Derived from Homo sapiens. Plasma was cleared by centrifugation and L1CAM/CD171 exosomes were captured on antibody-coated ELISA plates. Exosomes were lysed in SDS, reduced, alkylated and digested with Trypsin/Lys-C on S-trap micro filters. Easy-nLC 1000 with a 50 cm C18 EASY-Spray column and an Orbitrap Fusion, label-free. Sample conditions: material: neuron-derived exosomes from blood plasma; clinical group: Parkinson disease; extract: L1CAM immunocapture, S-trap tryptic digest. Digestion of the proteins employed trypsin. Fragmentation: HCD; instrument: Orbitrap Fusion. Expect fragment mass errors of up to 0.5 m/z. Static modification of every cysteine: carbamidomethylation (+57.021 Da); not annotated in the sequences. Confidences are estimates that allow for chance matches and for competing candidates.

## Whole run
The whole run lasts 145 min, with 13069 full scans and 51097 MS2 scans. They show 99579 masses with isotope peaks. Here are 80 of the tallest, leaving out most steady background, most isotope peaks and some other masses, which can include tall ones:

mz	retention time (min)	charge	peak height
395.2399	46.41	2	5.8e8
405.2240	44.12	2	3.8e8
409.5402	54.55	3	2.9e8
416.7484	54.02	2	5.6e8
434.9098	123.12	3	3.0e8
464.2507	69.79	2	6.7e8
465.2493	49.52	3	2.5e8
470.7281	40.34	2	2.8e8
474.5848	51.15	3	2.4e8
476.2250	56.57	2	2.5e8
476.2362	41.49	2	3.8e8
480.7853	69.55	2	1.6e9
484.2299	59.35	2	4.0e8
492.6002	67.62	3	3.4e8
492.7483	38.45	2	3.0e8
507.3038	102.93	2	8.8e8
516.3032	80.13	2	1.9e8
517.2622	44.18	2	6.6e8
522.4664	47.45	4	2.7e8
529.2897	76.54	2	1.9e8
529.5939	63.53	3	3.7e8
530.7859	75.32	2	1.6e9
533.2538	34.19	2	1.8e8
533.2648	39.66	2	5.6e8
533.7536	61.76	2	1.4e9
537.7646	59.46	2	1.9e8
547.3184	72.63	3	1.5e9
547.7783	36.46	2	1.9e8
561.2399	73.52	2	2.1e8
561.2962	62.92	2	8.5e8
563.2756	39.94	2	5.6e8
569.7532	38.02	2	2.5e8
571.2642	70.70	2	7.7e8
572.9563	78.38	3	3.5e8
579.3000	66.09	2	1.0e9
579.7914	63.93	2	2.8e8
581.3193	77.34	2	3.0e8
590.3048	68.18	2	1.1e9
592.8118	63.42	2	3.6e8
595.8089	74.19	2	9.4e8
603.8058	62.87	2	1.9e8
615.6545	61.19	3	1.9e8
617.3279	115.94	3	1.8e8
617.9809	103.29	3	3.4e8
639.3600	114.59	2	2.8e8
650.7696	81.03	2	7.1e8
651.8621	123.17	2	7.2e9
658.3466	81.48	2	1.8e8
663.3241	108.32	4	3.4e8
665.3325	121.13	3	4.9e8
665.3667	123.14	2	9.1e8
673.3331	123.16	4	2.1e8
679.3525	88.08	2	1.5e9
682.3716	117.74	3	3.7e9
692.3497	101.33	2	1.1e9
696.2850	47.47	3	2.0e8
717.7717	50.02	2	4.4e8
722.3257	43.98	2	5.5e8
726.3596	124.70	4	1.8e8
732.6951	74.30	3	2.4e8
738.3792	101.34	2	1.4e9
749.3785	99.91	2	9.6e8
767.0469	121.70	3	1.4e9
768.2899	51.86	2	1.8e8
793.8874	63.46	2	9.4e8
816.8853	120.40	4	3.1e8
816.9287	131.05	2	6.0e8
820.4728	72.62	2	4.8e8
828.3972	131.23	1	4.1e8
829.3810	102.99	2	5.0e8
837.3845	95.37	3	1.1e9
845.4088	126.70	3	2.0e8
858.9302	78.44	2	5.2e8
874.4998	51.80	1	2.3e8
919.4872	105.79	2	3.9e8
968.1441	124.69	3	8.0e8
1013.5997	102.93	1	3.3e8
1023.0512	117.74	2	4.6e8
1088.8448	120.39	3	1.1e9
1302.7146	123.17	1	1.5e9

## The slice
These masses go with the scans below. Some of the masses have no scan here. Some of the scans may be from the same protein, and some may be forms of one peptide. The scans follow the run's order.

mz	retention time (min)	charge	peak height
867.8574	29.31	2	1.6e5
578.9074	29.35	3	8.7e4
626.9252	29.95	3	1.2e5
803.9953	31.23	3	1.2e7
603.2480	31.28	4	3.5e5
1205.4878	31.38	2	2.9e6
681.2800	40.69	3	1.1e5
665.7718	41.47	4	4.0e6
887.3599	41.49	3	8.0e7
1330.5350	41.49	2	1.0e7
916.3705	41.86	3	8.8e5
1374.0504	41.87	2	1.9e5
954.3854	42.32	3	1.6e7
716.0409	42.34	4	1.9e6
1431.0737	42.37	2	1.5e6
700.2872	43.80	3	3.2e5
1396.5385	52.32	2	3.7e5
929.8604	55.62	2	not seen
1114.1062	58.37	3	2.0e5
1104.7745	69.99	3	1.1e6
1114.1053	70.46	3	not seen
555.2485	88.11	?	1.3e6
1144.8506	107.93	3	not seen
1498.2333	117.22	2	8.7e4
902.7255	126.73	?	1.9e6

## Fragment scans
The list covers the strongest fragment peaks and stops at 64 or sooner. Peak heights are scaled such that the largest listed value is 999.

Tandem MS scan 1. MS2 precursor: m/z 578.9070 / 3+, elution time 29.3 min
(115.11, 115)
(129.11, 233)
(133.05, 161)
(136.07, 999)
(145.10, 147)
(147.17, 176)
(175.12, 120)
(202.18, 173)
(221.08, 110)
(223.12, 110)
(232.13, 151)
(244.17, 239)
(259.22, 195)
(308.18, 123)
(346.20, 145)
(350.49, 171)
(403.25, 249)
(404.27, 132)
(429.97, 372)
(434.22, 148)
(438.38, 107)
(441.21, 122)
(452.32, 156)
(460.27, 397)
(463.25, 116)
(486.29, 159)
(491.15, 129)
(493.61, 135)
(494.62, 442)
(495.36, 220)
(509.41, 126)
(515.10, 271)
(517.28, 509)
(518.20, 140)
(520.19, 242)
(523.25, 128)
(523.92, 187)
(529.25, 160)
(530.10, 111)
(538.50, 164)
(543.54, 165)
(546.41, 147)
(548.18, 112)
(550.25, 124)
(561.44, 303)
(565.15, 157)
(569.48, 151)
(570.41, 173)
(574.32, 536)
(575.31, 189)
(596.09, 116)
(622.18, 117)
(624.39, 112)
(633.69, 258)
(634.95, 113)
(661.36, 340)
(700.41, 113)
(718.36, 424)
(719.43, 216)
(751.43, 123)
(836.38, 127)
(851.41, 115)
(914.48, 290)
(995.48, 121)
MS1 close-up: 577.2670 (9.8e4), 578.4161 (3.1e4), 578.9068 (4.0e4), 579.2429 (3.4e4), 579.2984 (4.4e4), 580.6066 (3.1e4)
First choice: GGSSYGSGGGSYGSGGGGGGGR (99%)
Source protein: Keratin, type II cytoskeletal 1 (KRT1, P04264) (or a close relative), a common contaminant
Peak labels: 136.07: immonium Y | 574.32: y8 | 517.28: y7 | 718.36: y10 | 460.27: y6 | 661.36: y9 | 561.44: y15-H2O 2+ | 403.25: y5 | 719.43: y10 isotope | 259.22: y7 2+ | 575.31: y8 isotope | 570.41: y15 2+ | 202.18: b3 or y5 2+ | 452.32: b5 | 232.13: y2 | 434.22: b5-H2O | 145.10: y3 2+ or b4 2+ | 346.20: y4 | 518.20: y7 isotope | 836.38: b11-H2O | 509.41: b12 2+ | 441.21: y11 2+ | 175.12: y1 | 115.11: b2

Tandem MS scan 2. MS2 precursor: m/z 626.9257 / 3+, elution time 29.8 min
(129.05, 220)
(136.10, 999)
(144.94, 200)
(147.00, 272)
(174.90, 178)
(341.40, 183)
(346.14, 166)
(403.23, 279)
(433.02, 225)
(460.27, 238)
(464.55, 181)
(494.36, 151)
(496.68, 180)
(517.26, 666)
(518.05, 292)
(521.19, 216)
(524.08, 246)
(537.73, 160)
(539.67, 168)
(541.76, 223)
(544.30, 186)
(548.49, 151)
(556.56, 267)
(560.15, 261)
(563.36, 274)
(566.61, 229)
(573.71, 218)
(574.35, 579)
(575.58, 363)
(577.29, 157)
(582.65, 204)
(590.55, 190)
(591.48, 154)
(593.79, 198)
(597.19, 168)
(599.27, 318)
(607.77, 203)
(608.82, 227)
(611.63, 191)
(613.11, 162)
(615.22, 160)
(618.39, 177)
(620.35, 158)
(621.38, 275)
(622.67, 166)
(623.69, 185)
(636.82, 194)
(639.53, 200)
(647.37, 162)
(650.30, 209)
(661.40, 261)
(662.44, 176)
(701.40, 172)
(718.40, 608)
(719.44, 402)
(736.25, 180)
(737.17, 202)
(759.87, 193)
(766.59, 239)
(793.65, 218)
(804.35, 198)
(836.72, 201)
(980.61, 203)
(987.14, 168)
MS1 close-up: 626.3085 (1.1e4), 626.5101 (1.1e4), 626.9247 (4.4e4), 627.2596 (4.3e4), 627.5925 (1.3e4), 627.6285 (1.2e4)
Against scan 1, the neutral mass is about 144.06 Da heavier. The peaks in common include that scan's y5, y6, y7, y8, y9 and y10.
First choice: GSGGSSYGSGGGSYGSGGGGGGGR (90%)
Source protein: Keratin, type II cytoskeletal 1 (KRT1, P04264) (or a close relative), a common contaminant
Peak labels: 136.10: immonium Y | 517.26: y7 | 718.40: y10 | 574.35: y8 | 403.23: y5 | 661.40: y9 | 460.27: y6 | 541.76: y14 2+ | 701.40: b18-H2O 2+ or y10-NH3 | 346.14: b5 or y4

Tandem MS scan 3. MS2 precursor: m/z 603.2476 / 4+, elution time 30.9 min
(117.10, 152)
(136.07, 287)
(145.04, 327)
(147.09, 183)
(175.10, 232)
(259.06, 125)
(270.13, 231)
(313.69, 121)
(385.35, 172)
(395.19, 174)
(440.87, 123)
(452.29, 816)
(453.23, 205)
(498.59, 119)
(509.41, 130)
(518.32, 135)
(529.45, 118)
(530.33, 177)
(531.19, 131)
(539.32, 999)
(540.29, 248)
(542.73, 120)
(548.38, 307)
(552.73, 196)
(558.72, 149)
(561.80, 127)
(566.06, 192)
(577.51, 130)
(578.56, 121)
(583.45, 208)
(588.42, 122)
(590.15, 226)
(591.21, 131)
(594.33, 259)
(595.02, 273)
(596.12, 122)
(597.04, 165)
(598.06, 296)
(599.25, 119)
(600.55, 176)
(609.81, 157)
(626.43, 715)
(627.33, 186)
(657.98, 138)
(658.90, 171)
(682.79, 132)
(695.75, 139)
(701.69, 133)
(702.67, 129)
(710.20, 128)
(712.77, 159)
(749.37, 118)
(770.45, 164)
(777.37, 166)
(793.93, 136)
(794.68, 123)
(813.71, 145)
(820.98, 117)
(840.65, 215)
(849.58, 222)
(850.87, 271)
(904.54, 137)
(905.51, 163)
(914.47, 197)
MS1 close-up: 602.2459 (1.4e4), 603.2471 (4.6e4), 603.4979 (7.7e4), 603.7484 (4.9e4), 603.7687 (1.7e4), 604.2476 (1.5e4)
First choice: GSGGGSYGSGGGGGGHGSYGSGSSSGGYR (99%)
Source protein: Keratin, type II cytoskeletal 1 (KRT1, P04264) (or a close relative), a common contaminant
Peak labels: 539.32: y5 | 452.29: y4 | 626.43: y6 | 145.04: b2 | 136.07: immonium Y | 850.87: y20 2+ | 540.29: y5 isotope | 175.10: y1 | 849.58: b22 2+ | 453.23: y4 isotope | 914.47: y10 | 627.33: y6 isotope | 395.19: y3 | 777.37: b20 2+ | 770.45: y8 | 117.10: a2 | 793.93: y18 2+ | 710.20: b9 | 259.06: b4 | 498.59: b14 2+ | 820.98: b21 2+

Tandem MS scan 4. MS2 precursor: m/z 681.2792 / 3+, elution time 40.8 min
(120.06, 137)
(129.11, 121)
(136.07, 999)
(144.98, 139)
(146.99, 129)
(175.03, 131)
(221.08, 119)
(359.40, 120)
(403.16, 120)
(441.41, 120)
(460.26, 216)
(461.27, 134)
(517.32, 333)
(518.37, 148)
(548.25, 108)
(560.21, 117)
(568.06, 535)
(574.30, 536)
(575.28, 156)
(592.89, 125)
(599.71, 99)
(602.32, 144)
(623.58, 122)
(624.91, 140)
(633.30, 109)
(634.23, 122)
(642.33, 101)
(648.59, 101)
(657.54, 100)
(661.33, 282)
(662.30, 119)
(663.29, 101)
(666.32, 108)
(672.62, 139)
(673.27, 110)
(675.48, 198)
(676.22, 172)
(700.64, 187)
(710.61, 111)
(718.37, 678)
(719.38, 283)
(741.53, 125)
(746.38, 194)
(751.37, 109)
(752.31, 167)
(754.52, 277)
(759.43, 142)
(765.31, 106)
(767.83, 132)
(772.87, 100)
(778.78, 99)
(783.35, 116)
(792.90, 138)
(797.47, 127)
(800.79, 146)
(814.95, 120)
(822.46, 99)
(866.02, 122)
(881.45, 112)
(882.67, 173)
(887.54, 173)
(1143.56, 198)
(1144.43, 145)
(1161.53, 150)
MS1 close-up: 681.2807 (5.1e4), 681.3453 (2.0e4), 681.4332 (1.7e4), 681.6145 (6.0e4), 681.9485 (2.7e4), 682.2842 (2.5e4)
Relative to scan 2, the neutral mass is about 163.06 Da heavier. The peaks in common include that scan's y5, y6, y7, y8, y9 and y10.
First choice: YGSGGSSYGSGGGSYGSGGGGGGGR (90%)
Source protein: Keratin, type II cytoskeletal 1 (KRT1, P04264) (or a close relative), a common contaminant
Peak labels: 136.07: immonium Y | 718.37: y10 | 574.30: y8 | 517.32: y7 | 719.38: y10 isotope | 661.33: y9 | 754.52: b18-H2O 2+ | 460.26: y6 | 675.48: precursor-H2O 3+ | 575.28: y8 isotope | 1161.53: b14 | 518.37: y7 isotope | 759.43: b8 | 175.03: y1 | 441.41: y11 2+ | 403.16: y5 | 221.08: b2 | 662.30: y9 isotope | 881.45: y11 | 642.33: y17 2+

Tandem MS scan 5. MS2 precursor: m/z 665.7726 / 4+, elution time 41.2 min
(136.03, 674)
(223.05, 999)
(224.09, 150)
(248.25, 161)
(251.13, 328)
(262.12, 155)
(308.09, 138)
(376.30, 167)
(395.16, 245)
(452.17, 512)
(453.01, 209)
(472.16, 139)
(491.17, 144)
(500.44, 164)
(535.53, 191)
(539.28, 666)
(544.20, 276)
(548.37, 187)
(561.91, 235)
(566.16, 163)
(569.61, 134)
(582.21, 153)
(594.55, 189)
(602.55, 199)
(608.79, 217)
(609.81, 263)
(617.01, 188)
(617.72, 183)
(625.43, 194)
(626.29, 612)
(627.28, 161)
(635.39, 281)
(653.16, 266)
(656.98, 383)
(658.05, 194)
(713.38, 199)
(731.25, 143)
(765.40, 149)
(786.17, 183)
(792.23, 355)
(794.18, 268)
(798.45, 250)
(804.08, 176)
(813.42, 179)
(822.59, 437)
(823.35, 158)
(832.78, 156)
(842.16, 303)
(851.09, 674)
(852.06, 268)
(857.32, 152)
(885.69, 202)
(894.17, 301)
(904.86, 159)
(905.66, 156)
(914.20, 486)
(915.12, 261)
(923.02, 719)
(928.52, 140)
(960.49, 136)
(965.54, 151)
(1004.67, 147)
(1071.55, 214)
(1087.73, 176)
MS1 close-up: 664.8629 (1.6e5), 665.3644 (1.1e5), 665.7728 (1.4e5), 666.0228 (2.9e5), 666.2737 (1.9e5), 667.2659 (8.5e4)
Compared with scan 3, the neutral mass is about 250.10 Da heavier. Recurring here: scan 3's y5, y6, y18 2+ and y20 2+. Moved by the same mass: that scan's b9 to 960.49 (b11 here).
First choice: SYGSGGGSYGSGGGGGGHGSYGSGSSSGGYR (99%)
Source protein: Keratin, type II cytoskeletal 1 (KRT1, P04264) (or a close relative), a common contaminant
Peak labels: 223.05: a2 | 923.02: y22 2+ | 136.03: immonium Y | 851.09: y20 2+ | 539.28: y5 | 626.29: y6 | 452.17: y4 or b5 | 822.59: y19 2+ | 792.23: b20 2+ | 251.13: b2 | 894.17: y21 2+ | 794.18: y18 2+ | 653.16: b8 | 395.16: y3 or b4 | 713.38: y7 | 566.16: b7 | 627.28: y6 isotope | 857.32: y9 | 965.54: b24-H2O 2+ | 765.40: y17 2+ | 1004.67: y23 2+ | 491.17: b6-H2O | 308.09: b3 | 960.49: b11

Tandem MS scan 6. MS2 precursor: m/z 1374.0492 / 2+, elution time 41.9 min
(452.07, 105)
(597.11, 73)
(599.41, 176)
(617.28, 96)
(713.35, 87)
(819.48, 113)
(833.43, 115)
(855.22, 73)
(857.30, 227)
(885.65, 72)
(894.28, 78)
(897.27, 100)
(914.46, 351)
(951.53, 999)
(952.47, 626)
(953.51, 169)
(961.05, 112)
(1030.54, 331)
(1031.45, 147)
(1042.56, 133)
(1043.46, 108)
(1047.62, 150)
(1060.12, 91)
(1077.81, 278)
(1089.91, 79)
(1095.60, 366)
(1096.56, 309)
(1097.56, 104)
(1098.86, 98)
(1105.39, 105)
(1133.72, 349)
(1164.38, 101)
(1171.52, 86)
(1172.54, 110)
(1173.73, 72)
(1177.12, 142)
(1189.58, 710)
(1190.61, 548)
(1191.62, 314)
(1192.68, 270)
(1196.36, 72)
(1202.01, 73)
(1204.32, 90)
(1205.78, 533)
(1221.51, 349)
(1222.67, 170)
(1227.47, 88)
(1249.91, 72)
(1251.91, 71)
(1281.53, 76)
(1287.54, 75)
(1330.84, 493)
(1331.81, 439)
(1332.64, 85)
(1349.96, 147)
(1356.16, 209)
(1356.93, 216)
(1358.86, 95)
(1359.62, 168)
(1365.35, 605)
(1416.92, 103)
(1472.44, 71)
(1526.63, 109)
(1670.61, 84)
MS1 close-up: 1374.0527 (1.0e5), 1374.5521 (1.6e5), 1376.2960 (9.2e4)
Relative to scan 5, the neutral mass is about 87.02 Da heavier. The peaks in common include that scan's y7, y9 and y21 2+. Shifted by that mass: scan 5's b11 to 1047.62 (b12 here).
First choice: SSYGSGGGSYGSGGGGGGHGSYGSGSSSGGYR (99%)
Source protein: Keratin, type II cytoskeletal 1 (KRT1, P04264) (or a close relative), a common contaminant
Peak labels: 1365.35: precursor-H2O 2+ | 1205.78: y29 2+ or b30 2+ | 1330.84: y31 2+ | 914.46: y10 | 1221.51: y13 | 1133.72: y27 2+ | 857.30: y9 | 1222.67: y13 isotope | 1047.62: b12 | 1177.12: y28 2+ or b29 2+ | 1526.63: b19 | 452.07: y4 | 1105.39: y26 2+ or b27 2+ | 1164.38: y12 | 1358.86: y14 | 713.35: y7 | 1670.61: b21 | 894.28: y21 2+ | 1472.44: y16

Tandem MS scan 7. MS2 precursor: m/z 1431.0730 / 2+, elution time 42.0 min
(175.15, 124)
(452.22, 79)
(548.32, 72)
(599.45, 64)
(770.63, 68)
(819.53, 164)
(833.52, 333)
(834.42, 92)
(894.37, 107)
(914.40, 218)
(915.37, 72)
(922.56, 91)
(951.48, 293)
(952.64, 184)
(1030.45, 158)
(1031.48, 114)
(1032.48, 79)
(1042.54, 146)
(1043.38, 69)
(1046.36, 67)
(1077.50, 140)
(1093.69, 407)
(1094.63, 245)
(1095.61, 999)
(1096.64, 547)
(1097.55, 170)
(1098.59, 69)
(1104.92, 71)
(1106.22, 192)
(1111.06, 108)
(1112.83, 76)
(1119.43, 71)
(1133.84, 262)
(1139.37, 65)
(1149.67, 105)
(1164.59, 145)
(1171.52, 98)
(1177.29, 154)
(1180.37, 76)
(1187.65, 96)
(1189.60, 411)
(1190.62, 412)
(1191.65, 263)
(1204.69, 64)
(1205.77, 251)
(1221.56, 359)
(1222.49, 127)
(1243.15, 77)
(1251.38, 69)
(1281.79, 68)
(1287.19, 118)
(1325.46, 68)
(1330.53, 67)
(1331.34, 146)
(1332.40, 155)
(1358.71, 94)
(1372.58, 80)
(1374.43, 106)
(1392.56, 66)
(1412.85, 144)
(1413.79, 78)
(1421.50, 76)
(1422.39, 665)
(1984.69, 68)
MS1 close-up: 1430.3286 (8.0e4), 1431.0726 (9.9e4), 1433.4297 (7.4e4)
Compared with scan 6, the neutral mass is about 114.05 Da heavier. Recurring here: scan 6's y10, y12, y13, y14, y21 2+, y27 2+ and y31 2+.
First choice: GGSSYGSGGGSYGSGGGGGGHGSYGSGSSSGGYR (99%)
Source protein: Keratin, type II cytoskeletal 1 (KRT1, P04264) (or a close relative), a common contaminant
Peak labels: 1422.39: precursor-H2O 2+ | 1190.62: a15 | 1221.56: y13 | 1133.84: y27 2+ | 1205.77: y29 2+ or b30 2+ | 914.40: y10 | 1332.40: b17 | 1177.29: y28 2+ | 1164.59: y12 | 1077.50: y11 | 1222.49: y13 isotope | 175.15: y1 | 1287.19: y30 2+ | 894.37: y21 2+ | 1374.43: y32 2+ | 1358.71: y14 | 1372.58: b18-NH3 | 915.37: y10 isotope | 1104.92: y26 2+ | 1046.36: a13 | 1330.53: y31 2+ | 1204.69: y13-NH3

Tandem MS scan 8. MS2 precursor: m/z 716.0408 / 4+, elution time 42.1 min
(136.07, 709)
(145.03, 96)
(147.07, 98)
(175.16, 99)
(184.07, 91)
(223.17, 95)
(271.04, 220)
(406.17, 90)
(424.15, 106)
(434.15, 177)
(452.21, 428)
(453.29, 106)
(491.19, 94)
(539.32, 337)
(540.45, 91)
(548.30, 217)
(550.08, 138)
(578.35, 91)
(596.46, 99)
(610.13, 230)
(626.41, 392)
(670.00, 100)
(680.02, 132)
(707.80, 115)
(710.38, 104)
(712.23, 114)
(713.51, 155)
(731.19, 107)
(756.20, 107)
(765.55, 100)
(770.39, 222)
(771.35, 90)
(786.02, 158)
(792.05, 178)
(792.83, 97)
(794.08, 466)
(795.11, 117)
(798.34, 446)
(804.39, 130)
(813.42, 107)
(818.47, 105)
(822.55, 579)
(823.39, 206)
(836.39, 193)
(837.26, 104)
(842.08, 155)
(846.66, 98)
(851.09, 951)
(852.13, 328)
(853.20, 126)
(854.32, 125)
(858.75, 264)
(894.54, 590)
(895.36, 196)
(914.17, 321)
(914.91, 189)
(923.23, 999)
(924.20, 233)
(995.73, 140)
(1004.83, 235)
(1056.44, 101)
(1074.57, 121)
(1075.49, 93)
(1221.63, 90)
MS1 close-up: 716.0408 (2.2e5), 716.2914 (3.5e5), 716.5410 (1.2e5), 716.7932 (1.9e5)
Same neutral mass as scan 7, at another charge and at about the same time. The peaks in common include scan 7's y1, y13 and y21 2+.
First choice: GGSSYGSGGGSYGSGGGGGGHGSYGSGSSSGGYR (99%)
Source protein: Keratin, type II cytoskeletal 1 (KRT1, P04264) (or a close relative), a common contaminant
Peak labels: 923.23: y22 2+ | 851.09: y20 2+ | 136.07: immonium Y | 894.54: y21 2+ | 822.55: y19 2+ | 794.08: y18 2+ | 452.21: y4 or b5 | 626.41: y6 | 539.32: y5 | 770.39: y8 | 271.04: b4-H2O | 836.39: b11-H2O | 434.15: b5-H2O or y4-H2O | 680.02: y14 2+ | 837.26: b11-H2O isotope | 710.38: b9 | 1056.44: b13-H2O | 765.55: y17 2+ | 175.16: y1 | 491.19: b6-H2O | 540.45: y5 isotope | 184.07: b3-H2O | 578.35: b7-H2O | 771.35: y8 isotope | 1221.63: y13

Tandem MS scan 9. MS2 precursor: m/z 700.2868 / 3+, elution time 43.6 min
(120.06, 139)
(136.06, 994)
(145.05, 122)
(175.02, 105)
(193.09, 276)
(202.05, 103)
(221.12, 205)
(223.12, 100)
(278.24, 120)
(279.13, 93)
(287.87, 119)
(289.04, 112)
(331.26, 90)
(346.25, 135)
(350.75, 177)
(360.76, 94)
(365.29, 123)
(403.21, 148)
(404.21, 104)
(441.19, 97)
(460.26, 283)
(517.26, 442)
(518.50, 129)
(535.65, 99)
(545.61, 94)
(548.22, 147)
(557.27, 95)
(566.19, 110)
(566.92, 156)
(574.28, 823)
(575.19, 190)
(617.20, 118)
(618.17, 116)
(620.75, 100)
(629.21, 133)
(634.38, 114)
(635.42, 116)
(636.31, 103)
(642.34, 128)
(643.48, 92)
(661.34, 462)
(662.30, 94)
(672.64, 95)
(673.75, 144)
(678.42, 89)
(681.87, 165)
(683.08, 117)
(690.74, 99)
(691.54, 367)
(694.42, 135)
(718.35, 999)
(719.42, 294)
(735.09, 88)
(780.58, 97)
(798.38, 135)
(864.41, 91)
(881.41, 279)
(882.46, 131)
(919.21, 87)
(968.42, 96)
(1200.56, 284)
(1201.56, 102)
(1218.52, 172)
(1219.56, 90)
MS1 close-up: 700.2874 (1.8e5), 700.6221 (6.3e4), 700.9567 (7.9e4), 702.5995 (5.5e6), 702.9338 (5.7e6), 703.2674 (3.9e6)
Against scan 4, the neutral mass is about 57.02 Da heavier. Recurring here: that scan's y6, y7, y8, y9, y10, y11, y11 2+ and y17 2+. Moved by the same mass: scan 4's b2 to 278.24 (b3 here), b14 to 1218.52 (b15 here).
First choice: GYGSGGSSYGSGGGSYGSGGGGGGGR (99%)
Source protein: Keratin, type II cytoskeletal 1 (KRT1, P04264) (or a close relative), a common contaminant
Peak labels: 718.35: y10 | 136.06: immonium Y | 574.28: y8 | 661.34: y9 | 517.26: y7 | 691.54: b16 2+ | 719.42: y10 isotope | 460.26: y6 | 881.41: y11 | 193.09: a2 | 221.12: b2 | 575.19: y8 isotope | 1218.52: b15 | 403.21: y5 | 548.22: b7-H2O | 694.42: precursor-H2O 3+ | 346.25: y4 | 798.38: b9-H2O | 882.46: y11 isotope | 642.34: y17 2+ | 365.29: b4 | 278.24: b3 | 287.87: y8 2+ | 566.19: b7 or b14 2+ | 175.02: y1 | 441.19: y11 2+ | 968.42: y12 | 557.27: y8-NH3 or b14-H2O 2+ | 662.30: y9 isotope | 864.41: y11-NH3 | 1219.56: b15 isotope | 331.26: y9 2+

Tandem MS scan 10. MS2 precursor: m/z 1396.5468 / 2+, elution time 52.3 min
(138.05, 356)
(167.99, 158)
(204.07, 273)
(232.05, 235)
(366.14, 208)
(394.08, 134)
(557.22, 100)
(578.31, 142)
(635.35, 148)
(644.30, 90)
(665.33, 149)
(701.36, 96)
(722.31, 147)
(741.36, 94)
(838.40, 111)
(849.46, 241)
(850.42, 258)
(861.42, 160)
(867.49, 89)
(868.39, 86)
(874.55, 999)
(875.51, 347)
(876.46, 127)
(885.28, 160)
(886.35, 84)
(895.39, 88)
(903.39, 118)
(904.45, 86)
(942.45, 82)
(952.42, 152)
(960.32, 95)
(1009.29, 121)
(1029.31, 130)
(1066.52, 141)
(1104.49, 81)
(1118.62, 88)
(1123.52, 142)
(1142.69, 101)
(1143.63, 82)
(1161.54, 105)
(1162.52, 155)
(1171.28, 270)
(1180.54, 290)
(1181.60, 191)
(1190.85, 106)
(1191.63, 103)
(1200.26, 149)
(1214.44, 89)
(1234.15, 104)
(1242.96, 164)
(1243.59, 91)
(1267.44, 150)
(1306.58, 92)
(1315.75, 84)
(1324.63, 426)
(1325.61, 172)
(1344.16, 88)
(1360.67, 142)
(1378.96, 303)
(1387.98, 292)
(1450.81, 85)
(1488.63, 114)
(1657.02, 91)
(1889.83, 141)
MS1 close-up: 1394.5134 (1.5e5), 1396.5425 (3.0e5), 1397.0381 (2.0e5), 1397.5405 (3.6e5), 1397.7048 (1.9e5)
First choice: GSYGSGGSSYGSGGGSYGSGGGGGGHGSYGSGSS (90%)
Source protein: Keratin, type II cytoskeletal 1 (KRT1, P04264) (or a close relative), a common contaminant
Peak labels: 1324.63: y17 | 1180.54: y15 | 1171.28: y29 2+ | 232.05: y3-H2O | 1181.60: y15 isotope | 1325.61: y17 isotope | 1242.96: y31 2+ | 885.28: b10-H2O | 1162.52: y15-H2O | 952.42: y11 | 1267.44: y16 | 635.35: b8-H2O | 722.31: b9-H2O | 1123.52: y14 | 1066.52: y13 | 1889.83: y24 | 394.08: y5 | 1029.31: b12-H2O | 1009.29: y12 | 903.39: b10 | 838.40: y9 | 1161.54: b14 | 1142.69: y28 2+ | 557.22: y6 | 701.36: y8 | 960.32: b11 | 1306.58: y17-H2O | 644.30: y7 | 1214.44: y30 2+ | 895.39: y10 | 1118.62: b28 2+ | 1344.16: b33 2+ | 904.45: b10 isotope | 886.35: b10-H2O isotope | 1315.75: y32-H2O 2+ | 942.45: b11-H2O | 1104.49: b13

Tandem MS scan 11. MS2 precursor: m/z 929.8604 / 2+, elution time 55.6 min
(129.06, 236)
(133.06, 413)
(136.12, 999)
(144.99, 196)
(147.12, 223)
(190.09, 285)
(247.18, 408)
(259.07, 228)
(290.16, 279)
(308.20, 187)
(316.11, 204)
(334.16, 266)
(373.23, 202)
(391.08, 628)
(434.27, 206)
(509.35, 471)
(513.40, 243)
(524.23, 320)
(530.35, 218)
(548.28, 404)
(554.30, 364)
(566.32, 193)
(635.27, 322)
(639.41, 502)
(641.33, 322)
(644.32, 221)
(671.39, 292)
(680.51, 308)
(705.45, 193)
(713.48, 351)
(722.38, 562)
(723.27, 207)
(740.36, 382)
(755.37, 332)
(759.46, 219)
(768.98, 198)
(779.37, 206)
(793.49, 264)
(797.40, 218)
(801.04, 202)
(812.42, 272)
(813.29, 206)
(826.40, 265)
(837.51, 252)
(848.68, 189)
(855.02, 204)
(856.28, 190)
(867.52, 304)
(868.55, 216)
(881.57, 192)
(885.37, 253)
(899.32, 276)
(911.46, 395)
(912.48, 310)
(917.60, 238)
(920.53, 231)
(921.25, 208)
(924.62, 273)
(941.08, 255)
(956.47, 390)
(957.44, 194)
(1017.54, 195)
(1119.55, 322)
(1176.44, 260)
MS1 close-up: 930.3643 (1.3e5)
Relative to scan 10, this peptide measures about 933.37 Da lighter. Moved by the same mass: scan 10's y13 to 133.06 (y2 here), y14 to 190.09 (y3 here), y15 to 247.18 (y4 here), y16 to 334.16 (y5 here), y17 to 391.08 (y6 here).
First choice: GSYGSGGSSYGSGGGSYGSGGGG (99%)
Source protein: Keratin, type II cytoskeletal 1 (KRT1, P04264) (or a close relative), a common contaminant
Peak labels: 136.12: immonium Y | 391.08: y6 | 722.38: b9-H2O | 509.35: b6 | 133.06: y2 | 247.18: y4 | 548.28: b7-H2O | 956.47: y13 | 740.36: b9 | 554.30: y7 | 755.37: y10 | 635.27: b8-H2O | 641.33: y8 | 1119.55: y14 | 190.09: y3 | 290.16: b3-H2O | 899.32: y12 | 812.42: y11 | 334.16: y5 | 885.37: b10-H2O | 723.27: b9-H2O isotope | 434.27: b5-H2O | 373.23: y6-H2O | 144.99: b2 | 957.44: y13 isotope | 566.32: b7 | 308.20: b3

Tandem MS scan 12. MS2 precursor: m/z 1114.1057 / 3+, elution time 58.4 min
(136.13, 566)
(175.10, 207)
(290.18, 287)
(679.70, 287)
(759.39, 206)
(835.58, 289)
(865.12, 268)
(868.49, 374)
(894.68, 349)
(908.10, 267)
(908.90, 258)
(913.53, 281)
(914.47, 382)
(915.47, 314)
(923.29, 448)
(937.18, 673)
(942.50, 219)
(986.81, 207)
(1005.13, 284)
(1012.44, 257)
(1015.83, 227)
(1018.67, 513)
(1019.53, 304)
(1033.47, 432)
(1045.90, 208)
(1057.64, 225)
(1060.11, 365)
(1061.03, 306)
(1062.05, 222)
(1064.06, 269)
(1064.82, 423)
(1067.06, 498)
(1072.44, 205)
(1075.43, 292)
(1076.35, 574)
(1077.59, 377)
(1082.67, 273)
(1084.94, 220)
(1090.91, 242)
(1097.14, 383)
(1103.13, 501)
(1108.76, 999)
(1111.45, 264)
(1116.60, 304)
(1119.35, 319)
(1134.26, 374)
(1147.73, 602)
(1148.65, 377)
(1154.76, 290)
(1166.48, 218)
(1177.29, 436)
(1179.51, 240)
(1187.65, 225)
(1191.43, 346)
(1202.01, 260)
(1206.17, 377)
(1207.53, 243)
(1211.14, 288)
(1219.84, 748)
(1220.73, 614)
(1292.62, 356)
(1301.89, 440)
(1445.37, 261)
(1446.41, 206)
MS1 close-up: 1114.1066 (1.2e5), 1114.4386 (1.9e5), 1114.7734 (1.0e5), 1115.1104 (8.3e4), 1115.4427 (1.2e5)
First choice: unassigned

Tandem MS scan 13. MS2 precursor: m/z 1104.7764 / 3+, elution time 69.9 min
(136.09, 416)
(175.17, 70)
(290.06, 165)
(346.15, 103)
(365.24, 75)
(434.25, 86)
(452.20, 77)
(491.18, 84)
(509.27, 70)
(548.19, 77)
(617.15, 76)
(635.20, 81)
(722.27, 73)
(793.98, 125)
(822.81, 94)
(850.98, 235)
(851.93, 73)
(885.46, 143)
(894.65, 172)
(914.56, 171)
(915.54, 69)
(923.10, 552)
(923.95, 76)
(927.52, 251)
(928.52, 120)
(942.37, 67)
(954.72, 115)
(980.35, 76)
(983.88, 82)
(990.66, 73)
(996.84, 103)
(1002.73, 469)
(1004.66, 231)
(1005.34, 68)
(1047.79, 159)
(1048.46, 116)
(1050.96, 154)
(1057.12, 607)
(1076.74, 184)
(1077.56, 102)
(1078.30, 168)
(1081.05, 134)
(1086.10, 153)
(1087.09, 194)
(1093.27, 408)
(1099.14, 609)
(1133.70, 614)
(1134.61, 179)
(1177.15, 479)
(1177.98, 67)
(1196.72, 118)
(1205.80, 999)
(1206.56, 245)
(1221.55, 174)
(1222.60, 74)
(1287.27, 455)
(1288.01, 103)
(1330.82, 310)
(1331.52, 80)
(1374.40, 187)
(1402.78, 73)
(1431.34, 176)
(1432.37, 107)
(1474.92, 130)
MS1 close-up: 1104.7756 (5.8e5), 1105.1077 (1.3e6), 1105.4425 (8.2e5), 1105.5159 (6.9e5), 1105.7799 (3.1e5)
Against scan 8, this peptide measures about 451.17 Da heavier. Recurring here: scan 8's y1, y13, y18 2+, y19 2+, y20 2+, y21 2+ and y22 2+.
First choice: GSYGSGGSSYGSGGGSYGSGGGGGGHGSYGSGSSSGGYR (99%)
Source protein: Keratin, type II cytoskeletal 1 (KRT1, P04264) (or a close relative), a common contaminant
Peak labels: 1205.80: y29 2+ | 1133.70: y27 2+ | 1099.14: precursor-H2O 3+ | 1057.12: y37 3+ | 923.10: y22 2+ | 1177.15: y28 2+ | 1002.73: y36 3+ | 1287.27: y30 2+ | 136.09: immonium Y | 1330.82: y31 2+ | 850.98: y20 2+ | 1004.66: y23 2+ | 1374.40: y32 2+ | 1076.74: y25 2+ | 1431.34: y34 2+ or b35 2+ | 1221.55: y13 | 894.65: y21 2+ | 914.56: y10 or y22-NH3 2+ | 290.06: b3-H2O | 1047.79: y24 2+ | 1086.10: y38 3+ | 885.46: y21-H2O 2+ or b10-H2O | 1474.92: y35 2+ | 793.98: y18 2+ | 1196.72: y29-H2O 2+ | 954.72: y34 3+ | 822.81: y19 2+ | 434.25: y4-H2O or b5-H2O | 491.18: b6-H2O | 635.20: b8-H2O | 548.19: b7-H2O | 365.24: b4 | 1222.60: y13 isotope | 1402.78: y33 2+ | 722.27: b9-H2O | 509.27: b6 | 175.17: y1 | 942.37: b11-H2O

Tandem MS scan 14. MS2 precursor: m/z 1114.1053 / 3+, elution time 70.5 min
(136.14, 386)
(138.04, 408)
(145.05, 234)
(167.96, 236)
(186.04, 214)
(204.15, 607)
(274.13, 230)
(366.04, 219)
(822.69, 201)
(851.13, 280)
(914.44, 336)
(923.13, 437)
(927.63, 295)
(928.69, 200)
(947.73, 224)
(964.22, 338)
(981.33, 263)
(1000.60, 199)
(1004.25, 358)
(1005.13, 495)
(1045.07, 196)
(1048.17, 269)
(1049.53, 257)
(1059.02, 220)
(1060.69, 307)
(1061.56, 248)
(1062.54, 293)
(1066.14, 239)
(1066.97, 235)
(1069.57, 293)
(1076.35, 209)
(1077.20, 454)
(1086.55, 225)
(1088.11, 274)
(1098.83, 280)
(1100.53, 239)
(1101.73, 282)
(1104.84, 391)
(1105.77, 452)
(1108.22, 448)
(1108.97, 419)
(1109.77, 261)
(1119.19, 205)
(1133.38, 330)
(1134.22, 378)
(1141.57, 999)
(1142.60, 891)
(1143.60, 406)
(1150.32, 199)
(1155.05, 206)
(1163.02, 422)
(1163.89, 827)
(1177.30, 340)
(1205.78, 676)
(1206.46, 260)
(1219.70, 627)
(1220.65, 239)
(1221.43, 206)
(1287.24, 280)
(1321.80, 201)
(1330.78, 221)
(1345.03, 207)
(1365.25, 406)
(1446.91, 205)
First choice: [Formyl]-GSYGSGGSSYGSGGGSYGSGGGGGGHGSYGSGSSSGGYR (10%); or GSYGS[Formyl]GGSSYGSGGGSYGSGGGGGGHGSYGSGSSSGGYR (5%); or GSYGSGGS[Formyl]SYGSGGGSYGSGGGGGGHGSYGSGSSSGGYR (5%); or GSYGSGGSS[Formyl]YGSGGGSYGSGGGGGGHGSYGSGSSSGGYR (5%)
Source protein: Keratin, type II cytoskeletal 1 (KRT1, P04264) (or a close relative), a common contaminant, if the peptide is right
Peak labels for the leading candidate: 1205.78: y29 2+ | 1108.22: precursor-H2O 3+ | 923.13: y22 2+ | 1104.84: y26 2+ | 136.14: immonium Y | 1004.25: y23 2+ | 1177.30: y28 2+ | 914.44: y10 | 1133.38: y27 2+ | 1060.69: b26 2+ | 851.13: y20 2+ | 1287.24: y30 2+ | 1048.17: y24 2+ | 145.05: a2 | 1330.78: y31 2+ | 1076.35: y25 2+ | 822.69: y19 2+

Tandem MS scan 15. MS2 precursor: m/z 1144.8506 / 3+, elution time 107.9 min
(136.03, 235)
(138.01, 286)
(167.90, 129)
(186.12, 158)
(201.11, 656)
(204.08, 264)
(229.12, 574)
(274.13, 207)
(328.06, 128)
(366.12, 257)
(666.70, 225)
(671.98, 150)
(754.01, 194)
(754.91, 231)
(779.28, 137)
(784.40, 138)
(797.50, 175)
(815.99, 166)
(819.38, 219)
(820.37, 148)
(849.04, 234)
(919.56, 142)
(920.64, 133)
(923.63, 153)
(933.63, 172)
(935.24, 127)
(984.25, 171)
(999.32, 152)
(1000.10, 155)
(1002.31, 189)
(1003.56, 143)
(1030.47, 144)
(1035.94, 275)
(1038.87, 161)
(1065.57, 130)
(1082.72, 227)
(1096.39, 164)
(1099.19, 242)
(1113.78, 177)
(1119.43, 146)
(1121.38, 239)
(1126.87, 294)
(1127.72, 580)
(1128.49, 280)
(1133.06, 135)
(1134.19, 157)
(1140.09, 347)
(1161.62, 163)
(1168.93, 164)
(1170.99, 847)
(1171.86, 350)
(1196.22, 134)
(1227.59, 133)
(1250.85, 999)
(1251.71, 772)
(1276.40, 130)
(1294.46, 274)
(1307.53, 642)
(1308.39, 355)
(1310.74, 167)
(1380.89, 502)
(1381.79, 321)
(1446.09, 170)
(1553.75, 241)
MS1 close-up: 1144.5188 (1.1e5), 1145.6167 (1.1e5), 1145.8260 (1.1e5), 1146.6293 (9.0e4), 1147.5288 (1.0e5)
First choice: EVVTDQFLCSGTQEDESPCKGESGGAVFLER via the M+1 peak (55%); or EVVTDQFLCSGTQ[Deamidated]EDESPCKGESGGAVFLER (35%)
Source protein: Complement C2 (C2, P06681)
Peak labels for the leading candidate: 1250.85: y23 2+ | 1170.99: y22 2+ | 201.11: a2 | 1307.53: y24 2+ | 229.12: b2 | 1380.89: y25 2+ | 1126.87: y21 2+ | 1121.38: y11 | 819.38: b7 | 754.01: y14 2+ | 797.50: y15 2+ | 984.25: y18 2+ | 1161.62: y22-H2O 2+ or b10-H2O | 820.37: b7 isotope | 919.56: y17 2+ | 328.06: b3

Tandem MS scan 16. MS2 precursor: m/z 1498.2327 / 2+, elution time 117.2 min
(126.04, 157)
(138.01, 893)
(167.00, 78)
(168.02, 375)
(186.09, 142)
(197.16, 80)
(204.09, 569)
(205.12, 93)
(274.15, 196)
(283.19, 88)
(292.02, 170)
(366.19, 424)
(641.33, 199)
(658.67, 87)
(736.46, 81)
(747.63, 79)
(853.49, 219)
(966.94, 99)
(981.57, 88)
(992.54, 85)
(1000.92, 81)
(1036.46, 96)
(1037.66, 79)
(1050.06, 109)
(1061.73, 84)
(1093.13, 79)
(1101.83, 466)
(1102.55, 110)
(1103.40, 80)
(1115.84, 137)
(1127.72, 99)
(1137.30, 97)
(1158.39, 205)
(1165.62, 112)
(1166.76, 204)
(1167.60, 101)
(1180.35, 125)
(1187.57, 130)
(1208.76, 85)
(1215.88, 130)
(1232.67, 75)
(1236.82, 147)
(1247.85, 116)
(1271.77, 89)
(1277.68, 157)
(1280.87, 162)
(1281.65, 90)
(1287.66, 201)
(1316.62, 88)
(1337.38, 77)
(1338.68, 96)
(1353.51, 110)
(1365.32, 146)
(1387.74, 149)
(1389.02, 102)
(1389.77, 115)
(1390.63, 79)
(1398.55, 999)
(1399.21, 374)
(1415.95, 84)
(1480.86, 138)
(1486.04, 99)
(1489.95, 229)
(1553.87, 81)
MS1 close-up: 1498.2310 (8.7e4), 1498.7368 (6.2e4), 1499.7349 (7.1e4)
First choice: SLPGQNEDLVLTGYQVDKNKDDELTGF (90%)
Source protein: Cystatin-A (CSTA, P01040)
Peak labels: 1398.55: y25 2+ | 1166.76: y10 or b11 | 1215.88: b22 2+ | 1036.46: b10-NH3 | 1415.95: b26 2+

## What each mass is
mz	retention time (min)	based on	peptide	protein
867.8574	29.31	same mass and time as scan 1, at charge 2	GGSSYGSGGGSYGSGGGGGGGR	KRT1 (or a close relative), a contaminant
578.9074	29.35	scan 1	GGSSYGSGGGSYGSGGGGGGGR	KRT1 (or a close relative), a contaminant
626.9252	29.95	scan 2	GSGGSSYGSGGGSYGSGGGGGGGR	KRT1 (or a close relative), a contaminant
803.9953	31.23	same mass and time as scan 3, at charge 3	GSGGGSYGSGGGGGGHGSYGSGSSSGGYR	KRT1 (or a close relative), a contaminant
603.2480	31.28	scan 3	GSGGGSYGSGGGGGGHGSYGSGSSSGGYR	KRT1 (or a close relative), a contaminant
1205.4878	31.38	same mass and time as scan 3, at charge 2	GSGGGSYGSGGGGGGHGSYGSGSSSGGYR	KRT1 (or a close relative), a contaminant
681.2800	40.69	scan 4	YGSGGSSYGSGGGSYGSGGGGGGGR	KRT1 (or a close relative), a contaminant
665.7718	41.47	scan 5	SYGSGGGSYGSGGGGGGHGSYGSGSSSGGYR	KRT1 (or a close relative), a contaminant
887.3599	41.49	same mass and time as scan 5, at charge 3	SYGSGGGSYGSGGGGGGHGSYGSGSSSGGYR	KRT1 (or a close relative), a contaminant
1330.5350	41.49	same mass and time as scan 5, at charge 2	SYGSGGGSYGSGGGGGGHGSYGSGSSSGGYR	KRT1 (or a close relative), a contaminant
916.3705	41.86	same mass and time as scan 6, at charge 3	SSYGSGGGSYGSGGGGGGHGSYGSGSSSGGYR	KRT1 (or a close relative), a contaminant
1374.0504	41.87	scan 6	SSYGSGGGSYGSGGGGGGHGSYGSGSSSGGYR	KRT1 (or a close relative), a contaminant
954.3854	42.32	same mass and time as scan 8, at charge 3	GGSSYGSGGGSYGSGGGGGGHGSYGSGSSSGGYR	KRT1 (or a close relative), a contaminant
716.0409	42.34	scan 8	GGSSYGSGGGSYGSGGGGGGHGSYGSGSSSGGYR	KRT1 (or a close relative), a contaminant
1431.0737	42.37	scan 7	GGSSYGSGGGSYGSGGGGGGHGSYGSGSSSGGYR	KRT1 (or a close relative), a contaminant
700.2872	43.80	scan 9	GYGSGGSSYGSGGGSYGSGGGGGGGR	KRT1 (or a close relative), a contaminant
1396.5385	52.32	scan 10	GSYGSGGSSYGSGGGSYGSGGGGGGHGSYGSGSS	KRT1 (or a close relative), a contaminant
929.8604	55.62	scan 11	GSYGSGGSSYGSGGGSYGSGGGG	KRT1 (or a close relative), a contaminant
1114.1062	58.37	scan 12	unknown	-
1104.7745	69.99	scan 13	GSYGSGGSSYGSGGGSYGSGGGGGGHGSYGSGSSSGGYR	KRT1 (or a close relative), a contaminant
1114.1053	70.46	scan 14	[Formyl]-GSYGSGGSSYGSGGGSYGSGGGGGGHGSYGSGSSSGGYR (only a guess)	KRT1 (or a close relative), a contaminant, if the peptide is right
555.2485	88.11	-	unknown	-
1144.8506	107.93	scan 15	EVVTDQFLCSGTQEDESPCKGESGGAVFLER via the M+1 peak (uncertain)	C2
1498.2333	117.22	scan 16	SLPGQNEDLVLTGYQVDKNKDDELTGF	CSTA
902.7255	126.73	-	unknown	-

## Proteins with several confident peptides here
- Scans 1, 2, 3, 4, 5, 6, 7, 8, 9, 10, 11 and 13: 11 peptides of Keratin, type II cytoskeletal 1 (KRT1, P04264), a common contaminant. These scans cover residues 524-588 of its 644 residues. Scan 14 may belong here too.